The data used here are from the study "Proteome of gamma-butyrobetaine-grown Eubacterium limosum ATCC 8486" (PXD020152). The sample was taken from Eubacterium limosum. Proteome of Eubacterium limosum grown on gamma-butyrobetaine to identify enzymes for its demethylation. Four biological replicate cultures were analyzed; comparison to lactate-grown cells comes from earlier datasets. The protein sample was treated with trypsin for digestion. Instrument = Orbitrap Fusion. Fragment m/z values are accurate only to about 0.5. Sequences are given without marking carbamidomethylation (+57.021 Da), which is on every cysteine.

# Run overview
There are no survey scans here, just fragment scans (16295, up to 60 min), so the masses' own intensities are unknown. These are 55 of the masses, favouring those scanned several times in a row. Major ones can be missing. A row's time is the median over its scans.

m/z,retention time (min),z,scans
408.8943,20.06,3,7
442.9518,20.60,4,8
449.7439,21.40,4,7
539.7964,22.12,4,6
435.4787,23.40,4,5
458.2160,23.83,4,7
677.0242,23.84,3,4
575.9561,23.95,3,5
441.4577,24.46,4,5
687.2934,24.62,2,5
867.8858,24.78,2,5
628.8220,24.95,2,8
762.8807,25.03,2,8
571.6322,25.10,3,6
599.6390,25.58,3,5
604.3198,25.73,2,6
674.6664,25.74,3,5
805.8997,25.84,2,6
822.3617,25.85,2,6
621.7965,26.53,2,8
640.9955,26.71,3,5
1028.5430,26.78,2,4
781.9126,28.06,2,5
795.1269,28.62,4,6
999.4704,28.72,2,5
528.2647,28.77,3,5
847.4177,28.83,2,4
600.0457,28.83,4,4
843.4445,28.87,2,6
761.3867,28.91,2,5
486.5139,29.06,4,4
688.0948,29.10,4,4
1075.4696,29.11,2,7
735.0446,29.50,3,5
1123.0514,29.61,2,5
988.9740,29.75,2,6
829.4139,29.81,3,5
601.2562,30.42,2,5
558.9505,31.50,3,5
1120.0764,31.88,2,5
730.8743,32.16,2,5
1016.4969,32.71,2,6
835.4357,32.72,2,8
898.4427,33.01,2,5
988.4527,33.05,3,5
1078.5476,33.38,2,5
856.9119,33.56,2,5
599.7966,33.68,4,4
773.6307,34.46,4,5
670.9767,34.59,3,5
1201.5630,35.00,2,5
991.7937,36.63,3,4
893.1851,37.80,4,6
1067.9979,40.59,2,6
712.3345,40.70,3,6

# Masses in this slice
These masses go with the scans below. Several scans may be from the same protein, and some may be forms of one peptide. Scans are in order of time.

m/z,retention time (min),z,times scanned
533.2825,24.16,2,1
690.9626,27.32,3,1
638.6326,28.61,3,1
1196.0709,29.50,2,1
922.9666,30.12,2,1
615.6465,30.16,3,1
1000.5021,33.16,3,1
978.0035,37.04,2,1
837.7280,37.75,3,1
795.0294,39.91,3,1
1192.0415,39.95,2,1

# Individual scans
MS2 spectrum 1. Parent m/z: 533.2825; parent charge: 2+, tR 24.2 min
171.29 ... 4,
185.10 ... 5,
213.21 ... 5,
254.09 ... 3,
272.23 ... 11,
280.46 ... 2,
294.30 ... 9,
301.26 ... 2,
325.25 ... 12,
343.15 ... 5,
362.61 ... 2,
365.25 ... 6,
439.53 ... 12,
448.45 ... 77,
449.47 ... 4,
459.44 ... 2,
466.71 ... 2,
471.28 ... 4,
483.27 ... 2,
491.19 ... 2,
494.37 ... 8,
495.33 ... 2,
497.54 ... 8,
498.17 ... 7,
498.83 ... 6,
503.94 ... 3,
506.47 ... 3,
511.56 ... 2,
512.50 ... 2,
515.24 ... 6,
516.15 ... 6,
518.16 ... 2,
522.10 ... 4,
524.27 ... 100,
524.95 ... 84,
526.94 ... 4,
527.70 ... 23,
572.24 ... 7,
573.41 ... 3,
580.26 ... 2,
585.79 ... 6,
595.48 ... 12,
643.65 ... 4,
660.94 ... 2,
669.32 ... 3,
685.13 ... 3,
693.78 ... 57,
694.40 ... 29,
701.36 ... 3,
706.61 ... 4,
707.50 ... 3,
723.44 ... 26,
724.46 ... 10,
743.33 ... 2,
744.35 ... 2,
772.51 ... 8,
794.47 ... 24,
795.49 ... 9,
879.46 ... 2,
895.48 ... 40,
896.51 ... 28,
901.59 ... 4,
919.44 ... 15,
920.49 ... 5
Shortlist:
1) GITAQTEAFK (99%)
From: Phosphoenolpyruvate hydrolase family protein (B2M23_05605, A0AAC9QSX3)
Fragment annotation:
171.29 ... 4 b2,
185.10 ... 5 n/a,
213.21 ... 5 n/a,
254.09 ... 3 n/a,
272.23 ... 11 b3,
280.46 ... 2 n/a,
294.30 ... 9 y2,
301.26 ... 2 n/a,
325.25 ... 12 b4-18,
343.15 ... 5 n/a,
362.61 ... 2 n/a,
365.25 ... 6 y3,
439.53 ... 12 y8-18^2,
448.45 ... 77 y8^2,
449.47 ... 4 n/a,
459.44 ... 2 n/a,
466.71 ... 2 n/a,
471.28 ... 4 b5,
483.27 ... 2 n/a,
491.19 ... 2 n/a,
494.37 ... 8 y4,
495.33 ... 2 y4 iso1,
497.54 ... 8 n/a,
498.17 ... 7 n/a,
498.83 ... 6 n/a,
503.94 ... 3 n/a,
506.47 ... 3 n/a,
511.56 ... 2 n/a,
512.50 ... 2 n/a,
515.24 ... 6 n/a,
516.15 ... 6 n/a,
518.16 ... 2 n/a,
522.10 ... 4 n/a,
524.27 ... 100 parent-18^2,
524.95 ... 84 n/a,
526.94 ... 4 n/a,
527.70 ... 23 n/a,
572.24 ... 7 n/a,
573.41 ... 3 n/a,
580.26 ... 2 n/a,
585.79 ... 6 n/a,
595.48 ... 12 y5,
643.65 ... 4 n/a,
660.94 ... 2 n/a,
669.32 ... 3 n/a,
685.13 ... 3 n/a,
693.78 ... 57 n/a,
694.40 ... 29 n/a,
701.36 ... 3 b7,
706.61 ... 4 n/a,
707.50 ... 3 n/a,
723.44 ... 26 y6,
724.46 ... 10 y6 iso1,
743.33 ... 2 n/a,
744.35 ... 2 n/a,
772.51 ... 8 b8,
794.47 ... 24 y7,
795.49 ... 9 y7 iso1,
879.46 ... 2 n/a,
895.48 ... 40 y8,
896.51 ... 28 y8 iso1,
901.59 ... 4 b9-18,
919.44 ... 15 b9,
920.49 ... 5 b9 iso1

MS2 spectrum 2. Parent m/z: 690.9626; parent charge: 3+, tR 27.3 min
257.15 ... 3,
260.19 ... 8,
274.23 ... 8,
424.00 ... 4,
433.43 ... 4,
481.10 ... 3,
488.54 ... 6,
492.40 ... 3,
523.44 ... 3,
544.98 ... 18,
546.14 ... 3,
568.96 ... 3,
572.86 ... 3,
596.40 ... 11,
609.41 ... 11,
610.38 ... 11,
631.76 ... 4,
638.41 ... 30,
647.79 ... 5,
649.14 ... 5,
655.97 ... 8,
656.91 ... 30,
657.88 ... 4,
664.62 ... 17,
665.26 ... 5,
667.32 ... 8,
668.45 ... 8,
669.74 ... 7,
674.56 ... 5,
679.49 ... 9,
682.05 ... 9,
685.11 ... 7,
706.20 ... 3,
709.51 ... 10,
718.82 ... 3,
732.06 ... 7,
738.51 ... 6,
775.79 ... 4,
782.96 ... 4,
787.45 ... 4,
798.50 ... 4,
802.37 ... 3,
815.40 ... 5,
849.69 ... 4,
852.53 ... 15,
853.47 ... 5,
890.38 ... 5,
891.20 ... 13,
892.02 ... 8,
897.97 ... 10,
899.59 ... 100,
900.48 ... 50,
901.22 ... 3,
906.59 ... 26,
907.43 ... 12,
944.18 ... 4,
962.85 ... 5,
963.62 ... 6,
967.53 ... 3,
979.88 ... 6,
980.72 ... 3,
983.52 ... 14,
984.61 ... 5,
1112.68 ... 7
Shortlist:
1) ICPHCQYEMNESFDIK (99%)
From: Nucleic acid-binding protein (B2M23_09530, A0AAC9QUE9)
Fragment annotation:
257.15 ... 3 n/a,
260.19 ... 8 y2,
274.23 ... 8 b2,
424.00 ... 4 n/a,
433.43 ... 4 n/a,
481.10 ... 3 n/a,
488.54 ... 6 n/a,
492.40 ... 3 y8^2,
523.44 ... 3 n/a,
544.98 ... 18 b8^2,
546.14 ... 3 n/a,
568.96 ... 3 n/a,
572.86 ... 3 n/a,
596.40 ... 11 n/a,
609.41 ... 11 y5,
610.38 ... 11 b9^2,
631.76 ... 4 n/a,
638.41 ... 30 y10^2,
647.79 ... 5 n/a,
649.14 ... 5 n/a,
655.97 ... 8 n/a,
656.91 ... 30 n/a,
657.88 ... 4 n/a,
664.62 ... 17 n/a,
665.26 ... 5 n/a,
667.32 ... 8 b10^2,
668.45 ... 8 b5,
669.74 ... 7 n/a,
674.56 ... 5 n/a,
679.49 ... 9 n/a,
682.05 ... 9 n/a,
685.11 ... 7 n/a,
706.20 ... 3 n/a,
709.51 ... 10 n/a,
718.82 ... 3 n/a,
732.06 ... 7 b11^2,
738.51 ... 6 y6,
775.79 ... 4 n/a,
782.96 ... 4 n/a,
787.45 ... 4 n/a,
798.50 ... 4 n/a,
802.37 ... 3 n/a,
815.40 ... 5 n/a,
849.69 ... 4 n/a,
852.53 ... 15 y7,
853.47 ... 5 y7 iso1,
890.38 ... 5 n/a,
891.20 ... 13 n/a,
892.02 ... 8 n/a,
897.97 ... 10 n/a,
899.59 ... 100 y14^2,
900.48 ... 50 n/a,
901.22 ... 3 n/a,
906.59 ... 26 b14^2,
907.43 ... 12 n/a,
944.18 ... 4 n/a,
962.85 ... 5 n/a,
963.62 ... 6 n/a,
967.53 ... 3 n/a,
979.88 ... 6 n/a,
980.72 ... 3 n/a,
983.52 ... 14 y8,
984.61 ... 5 y8 iso1,
1112.68 ... 7 y9

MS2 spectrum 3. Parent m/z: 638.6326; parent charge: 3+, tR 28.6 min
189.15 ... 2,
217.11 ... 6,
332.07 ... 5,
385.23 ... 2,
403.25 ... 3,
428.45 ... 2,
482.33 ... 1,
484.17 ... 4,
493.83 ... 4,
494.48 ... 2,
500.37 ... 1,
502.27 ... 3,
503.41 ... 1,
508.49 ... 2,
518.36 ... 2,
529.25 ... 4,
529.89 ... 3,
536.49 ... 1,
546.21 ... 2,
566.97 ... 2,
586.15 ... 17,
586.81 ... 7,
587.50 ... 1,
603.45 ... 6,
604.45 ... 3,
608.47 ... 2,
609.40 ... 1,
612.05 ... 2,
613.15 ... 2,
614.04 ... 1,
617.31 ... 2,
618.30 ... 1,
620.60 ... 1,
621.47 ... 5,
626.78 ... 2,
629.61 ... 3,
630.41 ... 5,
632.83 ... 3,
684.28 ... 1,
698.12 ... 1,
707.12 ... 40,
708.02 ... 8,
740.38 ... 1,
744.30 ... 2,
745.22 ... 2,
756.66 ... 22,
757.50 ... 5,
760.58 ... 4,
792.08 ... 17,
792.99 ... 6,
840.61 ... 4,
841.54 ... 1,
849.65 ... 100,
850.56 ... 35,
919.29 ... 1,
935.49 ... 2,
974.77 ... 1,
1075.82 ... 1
Shortlist:
1) SEDAVEIIAMDHSFHGR (99%)
From: Acetylornithine aminotransferase (argD, A0AAC9QX44)
Fragment annotation:
189.15 ... 2 n/a,
217.11 ... 6 b2,
332.07 ... 5 b3,
385.23 ... 2 n/a,
403.25 ... 3 b4,
428.45 ... 2 n/a,
482.33 ... 1 n/a,
484.17 ... 4 b5-18,
493.83 ... 4 y8^2,
494.48 ... 2 n/a,
500.37 ... 1 n/a,
502.27 ... 3 b5,
503.41 ... 1 b5 iso1,
508.49 ... 2 n/a,
518.36 ... 2 n/a,
529.25 ... 4 y9^2,
529.89 ... 3 n/a,
536.49 ... 1 n/a,
546.21 ... 2 n/a,
566.97 ... 2 n/a,
586.15 ... 17 y10^2,
586.81 ... 7 n/a,
587.50 ... 1 n/a,
603.45 ... 6 n/a,
604.45 ... 3 n/a,
608.47 ... 2 n/a,
609.40 ... 1 n/a,
612.05 ... 2 n/a,
613.15 ... 2 n/a,
614.04 ... 1 n/a,
617.31 ... 2 n/a,
618.30 ... 1 n/a,
620.60 ... 1 n/a,
621.47 ... 5 n/a,
626.78 ... 2 n/a,
629.61 ... 3 n/a,
630.41 ... 5 n/a,
632.83 ... 3 parent-18^3,
684.28 ... 1 n/a,
698.12 ... 1 n/a,
707.12 ... 40 y12^2,
708.02 ... 8 n/a,
740.38 ... 1 n/a,
744.30 ... 2 b7,
745.22 ... 2 n/a,
756.66 ... 22 y13^2,
757.50 ... 5 n/a,
760.58 ... 4 n/a,
792.08 ... 17 y14^2,
792.99 ... 6 n/a,
840.61 ... 4 n/a,
841.54 ... 1 n/a,
849.65 ... 100 y15^2,
850.56 ... 35 n/a,
919.29 ... 1 n/a,
935.49 ... 2 n/a,
974.77 ... 1 n/a,
1075.82 ... 1 n/a

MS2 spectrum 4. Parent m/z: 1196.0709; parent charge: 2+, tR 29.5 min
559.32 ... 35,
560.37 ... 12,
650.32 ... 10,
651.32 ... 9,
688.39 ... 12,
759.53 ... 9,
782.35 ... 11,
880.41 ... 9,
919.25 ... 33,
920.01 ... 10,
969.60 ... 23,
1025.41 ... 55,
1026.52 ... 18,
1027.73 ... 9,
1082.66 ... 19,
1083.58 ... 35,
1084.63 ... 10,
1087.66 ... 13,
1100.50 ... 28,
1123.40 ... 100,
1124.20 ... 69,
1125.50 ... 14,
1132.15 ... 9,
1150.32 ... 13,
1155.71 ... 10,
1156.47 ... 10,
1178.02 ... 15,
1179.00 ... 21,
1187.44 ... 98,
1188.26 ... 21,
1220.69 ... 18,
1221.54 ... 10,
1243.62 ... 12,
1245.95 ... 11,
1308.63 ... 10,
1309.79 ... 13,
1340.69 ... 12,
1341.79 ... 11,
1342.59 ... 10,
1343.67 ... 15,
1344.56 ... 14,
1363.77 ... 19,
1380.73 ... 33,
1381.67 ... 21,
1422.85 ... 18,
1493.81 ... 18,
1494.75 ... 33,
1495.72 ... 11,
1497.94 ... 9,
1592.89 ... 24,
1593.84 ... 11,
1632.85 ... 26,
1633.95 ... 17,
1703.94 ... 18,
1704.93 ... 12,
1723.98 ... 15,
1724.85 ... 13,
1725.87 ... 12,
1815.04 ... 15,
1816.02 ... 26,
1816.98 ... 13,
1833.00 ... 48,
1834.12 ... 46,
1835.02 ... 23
Shortlist:
1) EVNPDIMVICHGGPIAEPEDAK (99%)
From: Phosphoenolpyruvate hydrolase family protein (B2M23_05605, A0AAC9QSX3)
Fragment annotation:
559.32 ... 35 y5,
560.37 ... 12 y5 iso1,
650.32 ... 10 b6-18,
651.32 ... 9 n/a,
688.39 ... 12 y6,
759.53 ... 9 y7,
782.35 ... 11 b7-17,
880.41 ... 9 n/a,
919.25 ... 33 y17^2,
920.01 ... 10 n/a,
969.60 ... 23 y9,
1025.41 ... 55 y19^2,
1026.52 ... 18 n/a,
1027.73 ... 9 n/a,
1082.66 ... 19 n/a,
1083.58 ... 35 y11,
1084.63 ... 10 y11 iso1,
1087.66 ... 13 b20^2,
1100.50 ... 28 n/a,
1123.40 ... 100 b21^2,
1124.20 ... 69 n/a,
1125.50 ... 14 n/a,
1132.15 ... 9 n/a,
1150.32 ... 13 n/a,
1155.71 ... 10 n/a,
1156.47 ... 10 n/a,
1178.02 ... 15 n/a,
1179.00 ... 21 n/a,
1187.44 ... 98 parent-18^2,
1188.26 ... 21 n/a,
1220.69 ... 18 y12,
1221.54 ... 10 y12 iso1,
1243.62 ... 12 n/a,
1245.95 ... 11 n/a,
1308.63 ... 10 b11,
1309.79 ... 13 n/a,
1340.69 ... 12 n/a,
1341.79 ... 11 n/a,
1342.59 ... 10 n/a,
1343.67 ... 15 n/a,
1344.56 ... 14 n/a,
1363.77 ... 19 n/a,
1380.73 ... 33 y13,
1381.67 ... 21 y13 iso1,
1422.85 ... 18 b13,
1493.81 ... 18 y14,
1494.75 ... 33 n/a,
1495.72 ... 11 n/a,
1497.94 ... 9 n/a,
1592.89 ... 24 y15,
1593.84 ... 11 y15 iso1,
1632.85 ... 26 b15,
1633.95 ... 17 b15 iso1,
1703.94 ... 18 b16,
1704.93 ... 12 b16 iso1,
1723.98 ... 15 y16,
1724.85 ... 13 y16 iso1,
1725.87 ... 12 n/a,
1815.04 ... 15 b17-18,
1816.02 ... 26 b17-17,
1816.98 ... 13 b17-17 iso1,
1833.00 ... 48 b17,
1834.12 ... 46 b17 iso1,
1835.02 ... 23 n/a

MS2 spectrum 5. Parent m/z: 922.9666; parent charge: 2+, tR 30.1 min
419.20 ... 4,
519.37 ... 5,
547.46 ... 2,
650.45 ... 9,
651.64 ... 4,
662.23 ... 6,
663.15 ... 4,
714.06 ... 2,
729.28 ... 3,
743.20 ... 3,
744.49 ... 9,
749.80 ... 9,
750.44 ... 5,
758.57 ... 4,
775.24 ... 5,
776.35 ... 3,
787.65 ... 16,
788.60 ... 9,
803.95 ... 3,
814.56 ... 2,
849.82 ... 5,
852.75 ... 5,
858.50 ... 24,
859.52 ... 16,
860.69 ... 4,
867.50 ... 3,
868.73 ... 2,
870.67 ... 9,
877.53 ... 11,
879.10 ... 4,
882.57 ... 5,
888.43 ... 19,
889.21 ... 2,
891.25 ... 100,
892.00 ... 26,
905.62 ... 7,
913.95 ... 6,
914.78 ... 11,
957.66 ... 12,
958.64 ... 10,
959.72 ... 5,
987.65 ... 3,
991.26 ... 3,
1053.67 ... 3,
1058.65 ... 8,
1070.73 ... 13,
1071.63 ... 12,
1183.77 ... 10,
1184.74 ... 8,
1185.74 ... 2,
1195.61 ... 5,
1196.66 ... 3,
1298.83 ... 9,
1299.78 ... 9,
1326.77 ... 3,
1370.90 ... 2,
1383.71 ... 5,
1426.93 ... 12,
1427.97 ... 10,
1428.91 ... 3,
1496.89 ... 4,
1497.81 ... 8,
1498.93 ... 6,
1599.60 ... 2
Shortlist:
1) M[Oxidation]AEAGADILVAHMGLTTK (99%)
From: Phosphoenolpyruvate hydrolase family protein (B2M23_05605, A0AAC9QSX3)
Fragment annotation:
419.20 ... 4 b4,
519.37 ... 5 n/a,
547.46 ... 2 b6,
650.45 ... 9 y6,
651.64 ... 4 y6 iso1,
662.23 ... 6 b7,
663.15 ... 4 b7 iso1,
714.06 ... 2 y14^2,
729.28 ... 3 n/a,
743.20 ... 3 n/a,
744.49 ... 9 n/a,
749.80 ... 9 y15^2,
750.44 ... 5 n/a,
758.57 ... 4 n/a,
775.24 ... 5 n/a,
776.35 ... 3 n/a,
787.65 ... 16 y7,
788.60 ... 9 y7 iso1,
803.95 ... 3 n/a,
814.56 ... 2 n/a,
849.82 ... 5 n/a,
852.75 ... 5 n/a,
858.50 ... 24 y8,
859.52 ... 16 y8 iso1,
860.69 ... 4 n/a,
867.50 ... 3 n/a,
868.73 ... 2 n/a,
870.67 ... 9 n/a,
877.53 ... 11 n/a,
879.10 ... 4 n/a,
882.57 ... 5 n/a,
888.43 ... 19 b9,
889.21 ... 2 n/a,
891.25 ... 100 n/a,
892.00 ... 26 n/a,
905.62 ... 7 n/a,
913.95 ... 6 n/a,
914.78 ... 11 n/a,
957.66 ... 12 y9,
958.64 ... 10 n/a,
959.72 ... 5 n/a,
987.65 ... 3 b10,
991.26 ... 3 n/a,
1053.67 ... 3 y10-17,
1058.65 ... 8 b11,
1070.73 ... 13 y10,
1071.63 ... 12 n/a,
1183.77 ... 10 y11,
1184.74 ... 8 y11 iso1,
1185.74 ... 2 n/a,
1195.61 ... 5 b12,
1196.66 ... 3 b12 iso1,
1298.83 ... 9 y12,
1299.78 ... 9 y12 iso1,
1326.77 ... 3 b13,
1370.90 ... 2 n/a,
1383.71 ... 5 b14,
1426.93 ... 12 y14,
1427.97 ... 10 y14 iso1,
1428.91 ... 3 n/a,
1496.89 ... 4 b15,
1497.81 ... 8 n/a,
1498.93 ... 6 n/a,
1599.60 ... 2 n/a

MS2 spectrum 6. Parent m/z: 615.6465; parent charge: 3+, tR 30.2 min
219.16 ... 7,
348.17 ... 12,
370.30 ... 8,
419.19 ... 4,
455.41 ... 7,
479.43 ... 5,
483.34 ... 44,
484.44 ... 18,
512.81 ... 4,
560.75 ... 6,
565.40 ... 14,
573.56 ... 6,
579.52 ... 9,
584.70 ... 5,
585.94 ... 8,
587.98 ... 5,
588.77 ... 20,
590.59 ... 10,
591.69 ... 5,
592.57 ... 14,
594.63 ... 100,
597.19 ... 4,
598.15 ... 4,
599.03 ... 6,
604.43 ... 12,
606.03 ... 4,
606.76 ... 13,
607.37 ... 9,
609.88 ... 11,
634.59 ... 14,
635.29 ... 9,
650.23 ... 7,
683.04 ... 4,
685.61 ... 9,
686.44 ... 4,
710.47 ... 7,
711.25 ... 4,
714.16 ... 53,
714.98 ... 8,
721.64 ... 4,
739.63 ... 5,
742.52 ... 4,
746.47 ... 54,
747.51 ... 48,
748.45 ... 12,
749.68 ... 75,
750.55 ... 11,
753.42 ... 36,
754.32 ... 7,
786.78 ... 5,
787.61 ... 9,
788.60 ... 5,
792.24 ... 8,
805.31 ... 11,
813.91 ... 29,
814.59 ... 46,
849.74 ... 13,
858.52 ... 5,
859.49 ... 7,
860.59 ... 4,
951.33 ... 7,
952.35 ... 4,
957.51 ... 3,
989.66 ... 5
Same neutral mass as scan 5, at another charge and at about the same time. The peaks in common include that scan's b4, y7, y8, y9, y14^2 and y15^2.
Shortlist:
1) M[Oxidation]AEAGADILVAHMGLTTK (99%)
From: Phosphoenolpyruvate hydrolase family protein (B2M23_05605, A0AAC9QSX3)
Fragment annotation:
219.16 ... 7 b2,
348.17 ... 12 b3,
370.30 ... 8 n/a,
419.19 ... 4 b4,
455.41 ... 7 n/a,
479.43 ... 5 y9^2,
483.34 ... 44 n/a,
484.44 ... 18 n/a,
512.81 ... 4 n/a,
560.75 ... 6 n/a,
565.40 ... 14 n/a,
573.56 ... 6 n/a,
579.52 ... 9 n/a,
584.70 ... 5 n/a,
585.94 ... 8 n/a,
587.98 ... 5 n/a,
588.77 ... 20 n/a,
590.59 ... 10 n/a,
591.69 ... 5 n/a,
592.57 ... 14 y11^2,
594.63 ... 100 n/a,
597.19 ... 4 n/a,
598.15 ... 4 n/a,
599.03 ... 6 n/a,
604.43 ... 12 n/a,
606.03 ... 4 n/a,
606.76 ... 13 n/a,
607.37 ... 9 n/a,
609.88 ... 11 parent-18^3,
634.59 ... 14 n/a,
635.29 ... 9 n/a,
650.23 ... 7 n/a,
683.04 ... 4 n/a,
685.61 ... 9 y13^2,
686.44 ... 4 n/a,
710.47 ... 7 n/a,
711.25 ... 4 n/a,
714.16 ... 53 y14^2,
714.98 ... 8 n/a,
721.64 ... 4 n/a,
739.63 ... 5 n/a,
742.52 ... 4 n/a,
746.47 ... 54 n/a,
747.51 ... 48 n/a,
748.45 ... 12 n/a,
749.68 ... 75 y15^2,
750.55 ... 11 n/a,
753.42 ... 36 n/a,
754.32 ... 7 n/a,
786.78 ... 5 n/a,
787.61 ... 9 y7,
788.60 ... 5 y7 iso1,
792.24 ... 8 n/a,
805.31 ... 11 n/a,
813.91 ... 29 y16^2,
814.59 ... 46 n/a,
849.74 ... 13 y17^2 or b17^2,
858.52 ... 5 y8,
859.49 ... 7 n/a,
860.59 ... 4 n/a,
951.33 ... 7 n/a,
952.35 ... 4 n/a,
957.51 ... 3 y9,
989.66 ... 5 n/a

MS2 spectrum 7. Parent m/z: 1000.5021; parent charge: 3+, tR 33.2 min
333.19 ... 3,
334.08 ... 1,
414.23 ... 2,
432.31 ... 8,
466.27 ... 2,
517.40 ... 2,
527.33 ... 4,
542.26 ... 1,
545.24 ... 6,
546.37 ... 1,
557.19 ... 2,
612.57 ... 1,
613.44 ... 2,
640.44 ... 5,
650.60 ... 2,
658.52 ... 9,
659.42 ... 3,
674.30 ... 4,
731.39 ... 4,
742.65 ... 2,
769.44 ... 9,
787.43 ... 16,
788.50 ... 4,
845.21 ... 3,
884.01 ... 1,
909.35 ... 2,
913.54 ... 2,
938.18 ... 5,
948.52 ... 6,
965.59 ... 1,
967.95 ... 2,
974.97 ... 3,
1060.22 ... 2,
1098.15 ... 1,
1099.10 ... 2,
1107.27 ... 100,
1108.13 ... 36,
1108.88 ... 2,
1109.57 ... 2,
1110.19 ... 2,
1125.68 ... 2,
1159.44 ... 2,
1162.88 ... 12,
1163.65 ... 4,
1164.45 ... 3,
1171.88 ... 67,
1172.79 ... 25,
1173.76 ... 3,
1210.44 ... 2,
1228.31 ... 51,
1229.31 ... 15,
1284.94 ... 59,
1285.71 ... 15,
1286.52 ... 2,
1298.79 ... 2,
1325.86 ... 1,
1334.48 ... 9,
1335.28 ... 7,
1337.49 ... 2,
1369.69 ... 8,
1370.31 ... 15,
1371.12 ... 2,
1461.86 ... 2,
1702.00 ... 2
Shortlist:
1) TCAVLLEPIQGEGGIYPADHEYLQAVR (90%)
From: Acetylornithine aminotransferase (argD, A0AAC9QX44)
Fragment annotation:
333.19 ... 3 b3,
334.08 ... 1 n/a,
414.23 ... 2 b4-18,
432.31 ... 8 b4,
466.27 ... 2 n/a,
517.40 ... 2 n/a,
527.33 ... 4 b5-18,
542.26 ... 1 n/a,
545.24 ... 6 b5,
546.37 ... 1 b5 iso1,
557.19 ... 2 n/a,
612.57 ... 1 n/a,
613.44 ... 2 n/a,
640.44 ... 5 b6-18,
650.60 ... 2 n/a,
658.52 ... 9 b6,
659.42 ... 3 b6 iso1,
674.30 ... 4 n/a,
731.39 ... 4 n/a,
742.65 ... 2 n/a,
769.44 ... 9 b7-18,
787.43 ... 16 b7,
788.50 ... 4 b7 iso1,
845.21 ... 3 y15^2,
884.01 ... 1 n/a,
909.35 ... 2 n/a,
913.54 ... 2 n/a,
938.18 ... 5 y17^2,
948.52 ... 6 n/a,
965.59 ... 1 n/a,
967.95 ... 2 n/a,
974.97 ... 3 n/a,
1060.22 ... 2 n/a,
1098.15 ... 1 n/a,
1099.10 ... 2 n/a,
1107.27 ... 100 y20^2,
1108.13 ... 36 n/a,
1108.88 ... 2 n/a,
1109.57 ... 2 n/a,
1110.19 ... 2 n/a,
1125.68 ... 2 n/a,
1159.44 ... 2 n/a,
1162.88 ... 12 y21-18^2,
1163.65 ... 4 n/a,
1164.45 ... 3 n/a,
1171.88 ... 67 y21^2,
1172.79 ... 25 n/a,
1173.76 ... 3 n/a,
1210.44 ... 2 n/a,
1228.31 ... 51 y22^2,
1229.31 ... 15 n/a,
1284.94 ... 59 y23^2,
1285.71 ... 15 n/a,
1286.52 ... 2 n/a,
1298.79 ... 2 n/a,
1325.86 ... 1 n/a,
1334.48 ... 9 y24^2,
1335.28 ... 7 n/a,
1337.49 ... 2 n/a,
1369.69 ... 8 y25^2,
1370.31 ... 15 n/a,
1371.12 ... 2 n/a,
1461.86 ... 2 n/a,
1702.00 ... 2 n/a

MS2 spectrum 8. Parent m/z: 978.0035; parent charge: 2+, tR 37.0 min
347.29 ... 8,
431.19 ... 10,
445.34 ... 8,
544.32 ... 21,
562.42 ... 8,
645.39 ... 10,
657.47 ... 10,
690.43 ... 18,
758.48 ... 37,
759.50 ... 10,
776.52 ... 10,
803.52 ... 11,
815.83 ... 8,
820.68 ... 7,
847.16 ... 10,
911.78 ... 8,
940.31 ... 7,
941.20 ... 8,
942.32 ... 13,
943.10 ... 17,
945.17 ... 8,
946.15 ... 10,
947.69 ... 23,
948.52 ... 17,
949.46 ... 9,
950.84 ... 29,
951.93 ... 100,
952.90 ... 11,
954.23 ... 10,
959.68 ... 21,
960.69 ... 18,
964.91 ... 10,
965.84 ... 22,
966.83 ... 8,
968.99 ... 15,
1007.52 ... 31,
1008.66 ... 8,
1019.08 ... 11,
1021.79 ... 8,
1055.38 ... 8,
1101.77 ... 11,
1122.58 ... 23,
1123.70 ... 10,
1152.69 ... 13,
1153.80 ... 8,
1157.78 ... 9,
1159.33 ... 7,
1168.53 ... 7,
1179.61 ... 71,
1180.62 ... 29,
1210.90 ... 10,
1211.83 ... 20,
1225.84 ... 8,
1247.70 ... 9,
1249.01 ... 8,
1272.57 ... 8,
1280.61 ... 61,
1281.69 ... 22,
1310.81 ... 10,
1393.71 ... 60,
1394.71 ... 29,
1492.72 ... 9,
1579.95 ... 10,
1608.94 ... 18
Shortlist:
1) YVLSVITGDGFLDEVAEK (99%)
From: Acetylornithine aminotransferase (argD, A0AAC9QX44)
Fragment annotation:
347.29 ... 8 y3,
431.19 ... 10 n/a,
445.34 ... 8 b4-18,
544.32 ... 21 b5-18,
562.42 ... 8 b5,
645.39 ... 10 n/a,
657.47 ... 10 b6-18,
690.43 ... 18 y6,
758.48 ... 37 b7-18,
759.50 ... 10 b7-18 iso1,
776.52 ... 10 b7,
803.52 ... 11 y7,
815.83 ... 8 n/a,
820.68 ... 7 n/a,
847.16 ... 10 y16^2,
911.78 ... 8 n/a,
940.31 ... 7 n/a,
941.20 ... 8 n/a,
942.32 ... 13 n/a,
943.10 ... 17 n/a,
945.17 ... 8 n/a,
946.15 ... 10 n/a,
947.69 ... 23 n/a,
948.52 ... 17 n/a,
949.46 ... 9 n/a,
950.84 ... 29 n/a,
951.93 ... 100 n/a,
952.90 ... 11 n/a,
954.23 ... 10 n/a,
959.68 ... 21 n/a,
960.69 ... 18 n/a,
964.91 ... 10 n/a,
965.84 ... 22 n/a,
966.83 ... 8 n/a,
968.99 ... 15 parent-18^2,
1007.52 ... 31 y9,
1008.66 ... 8 y9 iso1,
1019.08 ... 11 n/a,
1021.79 ... 8 n/a,
1055.38 ... 8 n/a,
1101.77 ... 11 n/a,
1122.58 ... 23 y10,
1123.70 ... 10 y10 iso1,
1152.69 ... 13 b11,
1153.80 ... 8 b11 iso1,
1157.78 ... 9 n/a,
1159.33 ... 7 n/a,
1168.53 ... 7 n/a,
1179.61 ... 71 y11,
1180.62 ... 29 y11 iso1,
1210.90 ... 10 n/a,
1211.83 ... 20 n/a,
1225.84 ... 8 n/a,
1247.70 ... 9 b12-18,
1249.01 ... 8 n/a,
1272.57 ... 8 n/a,
1280.61 ... 61 y12,
1281.69 ... 22 y12 iso1,
1310.81 ... 10 n/a,
1393.71 ... 60 y13,
1394.71 ... 29 y13 iso1,
1492.72 ... 9 y14,
1579.95 ... 10 y15,
1608.94 ... 18 b15

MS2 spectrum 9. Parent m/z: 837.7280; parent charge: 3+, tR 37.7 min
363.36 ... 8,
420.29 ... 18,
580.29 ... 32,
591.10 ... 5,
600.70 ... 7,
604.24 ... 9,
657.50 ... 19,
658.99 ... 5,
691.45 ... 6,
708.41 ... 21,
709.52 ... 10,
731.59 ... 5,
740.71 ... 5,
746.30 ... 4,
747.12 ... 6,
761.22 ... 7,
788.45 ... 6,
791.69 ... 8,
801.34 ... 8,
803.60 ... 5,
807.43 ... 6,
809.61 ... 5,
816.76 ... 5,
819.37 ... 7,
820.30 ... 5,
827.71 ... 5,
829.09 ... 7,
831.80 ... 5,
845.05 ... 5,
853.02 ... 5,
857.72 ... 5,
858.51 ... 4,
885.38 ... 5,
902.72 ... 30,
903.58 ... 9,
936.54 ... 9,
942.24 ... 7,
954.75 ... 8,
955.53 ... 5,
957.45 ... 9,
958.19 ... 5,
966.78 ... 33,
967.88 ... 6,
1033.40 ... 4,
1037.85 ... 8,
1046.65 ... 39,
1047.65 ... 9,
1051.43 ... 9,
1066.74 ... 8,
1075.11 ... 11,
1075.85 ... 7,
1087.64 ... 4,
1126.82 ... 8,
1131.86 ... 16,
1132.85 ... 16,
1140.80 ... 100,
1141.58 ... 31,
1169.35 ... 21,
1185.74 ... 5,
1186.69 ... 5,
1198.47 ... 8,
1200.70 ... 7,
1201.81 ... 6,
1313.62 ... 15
Shortlist:
1) KLCDDENLVLIFDEVQCGMGR (99%)
From: Acetylornithine aminotransferase (argD, A0AAC9QX44)
Fragment annotation:
363.36 ... 8 y3,
420.29 ... 18 y4,
580.29 ... 32 y5,
591.10 ... 5 n/a,
600.70 ... 7 n/a,
604.24 ... 9 a5,
657.50 ... 19 b11^2,
658.99 ... 5 n/a,
691.45 ... 6 n/a,
708.41 ... 21 y6,
709.52 ... 10 y6 iso1,
731.59 ... 5 n/a,
740.71 ... 5 n/a,
746.30 ... 4 n/a,
747.12 ... 6 n/a,
761.22 ... 7 b6,
788.45 ... 6 b13^2,
791.69 ... 8 n/a,
801.34 ... 8 n/a,
803.60 ... 5 n/a,
807.43 ... 6 y7,
809.61 ... 5 n/a,
816.76 ... 5 n/a,
819.37 ... 7 n/a,
820.30 ... 5 n/a,
827.71 ... 5 n/a,
829.09 ... 7 n/a,
831.80 ... 5 n/a,
845.05 ... 5 n/a,
853.02 ... 5 b14^2,
857.72 ... 5 n/a,
858.51 ... 4 n/a,
885.38 ... 5 n/a,
902.72 ... 30 b15^2,
903.58 ... 9 n/a,
936.54 ... 9 y8,
942.24 ... 7 n/a,
954.75 ... 8 n/a,
955.53 ... 5 n/a,
957.45 ... 9 b16-18^2,
958.19 ... 5 n/a,
966.78 ... 33 b16^2,
967.88 ... 6 n/a,
1033.40 ... 4 y9-18,
1037.85 ... 8 n/a,
1046.65 ... 39 b17^2,
1047.65 ... 9 n/a,
1051.43 ... 9 y9,
1066.74 ... 8 n/a,
1075.11 ... 11 b18^2,
1075.85 ... 7 n/a,
1087.64 ... 4 b9,
1126.82 ... 8 n/a,
1131.86 ... 16 b19-18^2,
1132.85 ... 16 n/a,
1140.80 ... 100 b19^2,
1141.58 ... 31 n/a,
1169.35 ... 21 b20^2,
1185.74 ... 5 n/a,
1186.69 ... 5 n/a,
1198.47 ... 8 y10,
1200.70 ... 7 b10,
1201.81 ... 6 n/a,
1313.62 ... 15 b11

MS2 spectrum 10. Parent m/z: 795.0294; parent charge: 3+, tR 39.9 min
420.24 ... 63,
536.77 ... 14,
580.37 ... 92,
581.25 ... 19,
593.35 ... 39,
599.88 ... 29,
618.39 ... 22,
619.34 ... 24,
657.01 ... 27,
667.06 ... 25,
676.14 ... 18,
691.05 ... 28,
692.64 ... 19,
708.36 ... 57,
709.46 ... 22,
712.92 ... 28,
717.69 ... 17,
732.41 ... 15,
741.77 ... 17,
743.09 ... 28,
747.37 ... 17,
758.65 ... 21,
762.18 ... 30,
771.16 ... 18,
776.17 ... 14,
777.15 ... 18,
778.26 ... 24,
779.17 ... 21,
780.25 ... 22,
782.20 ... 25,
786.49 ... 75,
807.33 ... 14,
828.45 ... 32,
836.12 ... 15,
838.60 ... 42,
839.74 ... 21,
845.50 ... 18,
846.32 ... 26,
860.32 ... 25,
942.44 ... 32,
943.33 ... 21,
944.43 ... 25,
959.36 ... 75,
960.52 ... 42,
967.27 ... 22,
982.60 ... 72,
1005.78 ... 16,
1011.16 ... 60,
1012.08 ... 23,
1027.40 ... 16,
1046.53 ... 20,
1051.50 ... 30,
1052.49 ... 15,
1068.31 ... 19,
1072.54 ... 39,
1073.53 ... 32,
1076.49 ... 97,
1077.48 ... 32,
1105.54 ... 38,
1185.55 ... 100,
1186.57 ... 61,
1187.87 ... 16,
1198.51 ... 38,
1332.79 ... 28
Against scan 9, the neutral mass is about 128.10 Da lighter. The peaks in common include scan 9's y4, y5, y6, y7, y9 and y10. Shifted by that mass, divided by the ion's charge: that scan's b9 to 959.36 (b8 here), b10 to 1072.54 (b9 here), b11 to 1185.55 (b10 here), b11^2 to 593.35 (b10^2 here), b15^2 to 838.60 (b14^2 here).
Shortlist:
1) LCDDENLVLIFDEVQCGMGR (99%)
From: Acetylornithine aminotransferase (argD, A0AAC9QX44)
Fragment annotation:
420.24 ... 63 y4,
536.77 ... 14 n/a,
580.37 ... 92 y5,
581.25 ... 19 y5 iso1,
593.35 ... 39 b10^2,
599.88 ... 29 y10^2,
618.39 ... 22 n/a,
619.34 ... 24 n/a,
657.01 ... 27 n/a,
667.06 ... 25 b11^2,
676.14 ... 18 n/a,
691.05 ... 28 n/a,
692.64 ... 19 n/a,
708.36 ... 57 y6,
709.46 ... 22 y6 iso1,
712.92 ... 28 y12^2,
717.69 ... 17 n/a,
732.41 ... 15 n/a,
741.77 ... 17 n/a,
743.09 ... 28 n/a,
747.37 ... 17 b6,
758.65 ... 21 n/a,
762.18 ... 30 n/a,
771.16 ... 18 n/a,
776.17 ... 14 n/a,
777.15 ... 18 n/a,
778.26 ... 24 n/a,
779.17 ... 21 n/a,
780.25 ... 22 n/a,
782.20 ... 25 n/a,
786.49 ... 75 n/a,
807.33 ... 14 y7,
828.45 ... 32 n/a,
836.12 ... 15 n/a,
838.60 ... 42 b14^2,
839.74 ... 21 n/a,
845.50 ... 18 n/a,
846.32 ... 26 n/a,
860.32 ... 25 b7,
942.44 ... 32 b8-17,
943.33 ... 21 b8-17 iso1,
944.43 ... 25 n/a,
959.36 ... 75 b8,
960.52 ... 42 b8 iso1,
967.27 ... 22 n/a,
982.60 ... 72 b16^2,
1005.78 ... 16 n/a,
1011.16 ... 60 b17^2,
1012.08 ... 23 n/a,
1027.40 ... 16 n/a,
1046.53 ... 20 y18-18^2,
1051.50 ... 30 y9,
1052.49 ... 15 y9 iso1,
1068.31 ... 19 n/a,
1072.54 ... 39 b9,
1073.53 ... 32 b9 iso1,
1076.49 ... 97 b18^2,
1077.48 ... 32 n/a,
1105.54 ... 38 n/a,
1185.55 ... 100 b10,
1186.57 ... 61 b10 iso1,
1187.87 ... 16 n/a,
1198.51 ... 38 y10,
1332.79 ... 28 b11

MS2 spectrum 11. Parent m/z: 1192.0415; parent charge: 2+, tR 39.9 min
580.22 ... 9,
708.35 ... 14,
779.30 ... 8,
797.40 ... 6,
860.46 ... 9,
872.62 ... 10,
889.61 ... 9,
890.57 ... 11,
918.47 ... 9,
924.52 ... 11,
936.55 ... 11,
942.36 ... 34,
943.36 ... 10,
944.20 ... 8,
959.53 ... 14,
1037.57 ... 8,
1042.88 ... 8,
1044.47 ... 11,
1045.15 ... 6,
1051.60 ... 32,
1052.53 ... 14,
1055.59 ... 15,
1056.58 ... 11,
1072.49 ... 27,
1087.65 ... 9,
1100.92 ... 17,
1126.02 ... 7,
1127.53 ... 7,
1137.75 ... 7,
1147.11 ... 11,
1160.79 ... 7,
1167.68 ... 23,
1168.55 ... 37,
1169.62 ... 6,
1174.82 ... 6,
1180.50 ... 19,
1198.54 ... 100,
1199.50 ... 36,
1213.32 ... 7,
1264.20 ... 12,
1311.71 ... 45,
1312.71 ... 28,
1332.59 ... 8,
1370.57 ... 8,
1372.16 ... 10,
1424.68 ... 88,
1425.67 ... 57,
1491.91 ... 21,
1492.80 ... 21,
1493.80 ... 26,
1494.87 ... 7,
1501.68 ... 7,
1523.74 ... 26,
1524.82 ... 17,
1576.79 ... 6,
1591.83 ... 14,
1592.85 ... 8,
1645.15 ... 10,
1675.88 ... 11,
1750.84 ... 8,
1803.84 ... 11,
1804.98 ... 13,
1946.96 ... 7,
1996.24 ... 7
Same neutral mass as scan 10, at another charge and at about the same time. The peaks in common include scan 10's b7, b8, b9, b11, y5, y6, y9 and y10.
Shortlist:
1) LCDDENLVLIFDEVQCGMGR (99%)
From: Acetylornithine aminotransferase (argD, A0AAC9QX44)
Fragment annotation:
580.22 ... 9 y5,
708.35 ... 14 y6,
779.30 ... 8 n/a,
797.40 ... 6 n/a,
860.46 ... 9 b7,
872.62 ... 10 n/a,
889.61 ... 9 n/a,
890.57 ... 11 n/a,
918.47 ... 9 y8-18,
924.52 ... 11 n/a,
936.55 ... 11 y8,
942.36 ... 34 b8-17,
943.36 ... 10 b8-17 iso1,
944.20 ... 8 n/a,
959.53 ... 14 b8,
1037.57 ... 8 n/a,
1042.88 ... 8 n/a,
1044.47 ... 11 a9,
1045.15 ... 6 n/a,
1051.60 ... 32 y9,
1052.53 ... 14 y9 iso1,
1055.59 ... 15 b9-17 or y18^2,
1056.58 ... 11 n/a,
1072.49 ... 27 b9,
1087.65 ... 9 n/a,
1100.92 ... 17 n/a,
1126.02 ... 7 n/a,
1127.53 ... 7 n/a,
1137.75 ... 7 n/a,
1147.11 ... 11 n/a,
1160.79 ... 7 n/a,
1167.68 ... 23 b10-18,
1168.55 ... 37 b10-17,
1169.62 ... 6 b10-17 iso1,
1174.82 ... 6 n/a,
1180.50 ... 19 y10-18,
1198.54 ... 100 y10,
1199.50 ... 36 y10 iso1,
1213.32 ... 7 n/a,
1264.20 ... 12 n/a,
1311.71 ... 45 y11,
1312.71 ... 28 y11 iso1,
1332.59 ... 8 b11,
1370.57 ... 8 n/a,
1372.16 ... 10 n/a,
1424.68 ... 88 y12,
1425.67 ... 57 y12 iso1,
1491.91 ... 21 n/a,
1492.80 ... 21 n/a,
1493.80 ... 26 n/a,
1494.87 ... 7 n/a,
1501.68 ... 7 n/a,
1523.74 ... 26 y13,
1524.82 ... 17 y13 iso1,
1576.79 ... 6 b13,
1591.83 ... 14 n/a,
1592.85 ... 8 n/a,
1645.15 ... 10 n/a,
1675.88 ... 11 b14,
1750.84 ... 8 y15,
1803.84 ... 11 b15,
1804.98 ... 13 b15 iso1,
1946.96 ... 7 b16-17,
1996.24 ... 7 n/a

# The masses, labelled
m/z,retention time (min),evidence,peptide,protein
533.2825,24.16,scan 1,GITAQTEAFK,Phosphoenolpyruvate hydrolase family protein (A0AAC9QSX3)
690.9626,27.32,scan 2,ICPHCQYEMNESFDIK,Nucleic acid-binding protein (A0AAC9QUE9)
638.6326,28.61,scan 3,SEDAVEIIAMDHSFHGR,argD
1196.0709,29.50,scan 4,EVNPDIMVICHGGPIAEPEDAK,Phosphoenolpyruvate hydrolase family protein (A0AAC9QSX3)
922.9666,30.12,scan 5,M[Oxidation]AEAGADILVAHMGLTTK,Phosphoenolpyruvate hydrolase family protein (A0AAC9QSX3)
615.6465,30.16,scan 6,M[Oxidation]AEAGADILVAHMGLTTK,Phosphoenolpyruvate hydrolase family protein (A0AAC9QSX3)
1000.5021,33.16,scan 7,TCAVLLEPIQGEGGIYPADHEYLQAVR,argD
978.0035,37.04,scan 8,YVLSVITGDGFLDEVAEK,argD
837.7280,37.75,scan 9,KLCDDENLVLIFDEVQCGMGR,argD
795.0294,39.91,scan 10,LCDDENLVLIFDEVQCGMGR,argD
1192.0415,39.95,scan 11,LCDDENLVLIFDEVQCGMGR,argD

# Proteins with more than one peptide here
- Scans 1, 4, 5 and 6: 3 peptides of Phosphoenolpyruvate hydrolase family protein (B2M23_05605, A0AAC9QSX3). These scans cover residues 172-189, 216-237 and 263-272 of its 276 residues.
- Scans 3, 7, 8, 9, 10 and 11: 5 peptides of Acetylornithine aminotransferase (argD, A0AAC9QX44). These scans cover residues 126-142, 185-232 and 295-312 of its 394 residues.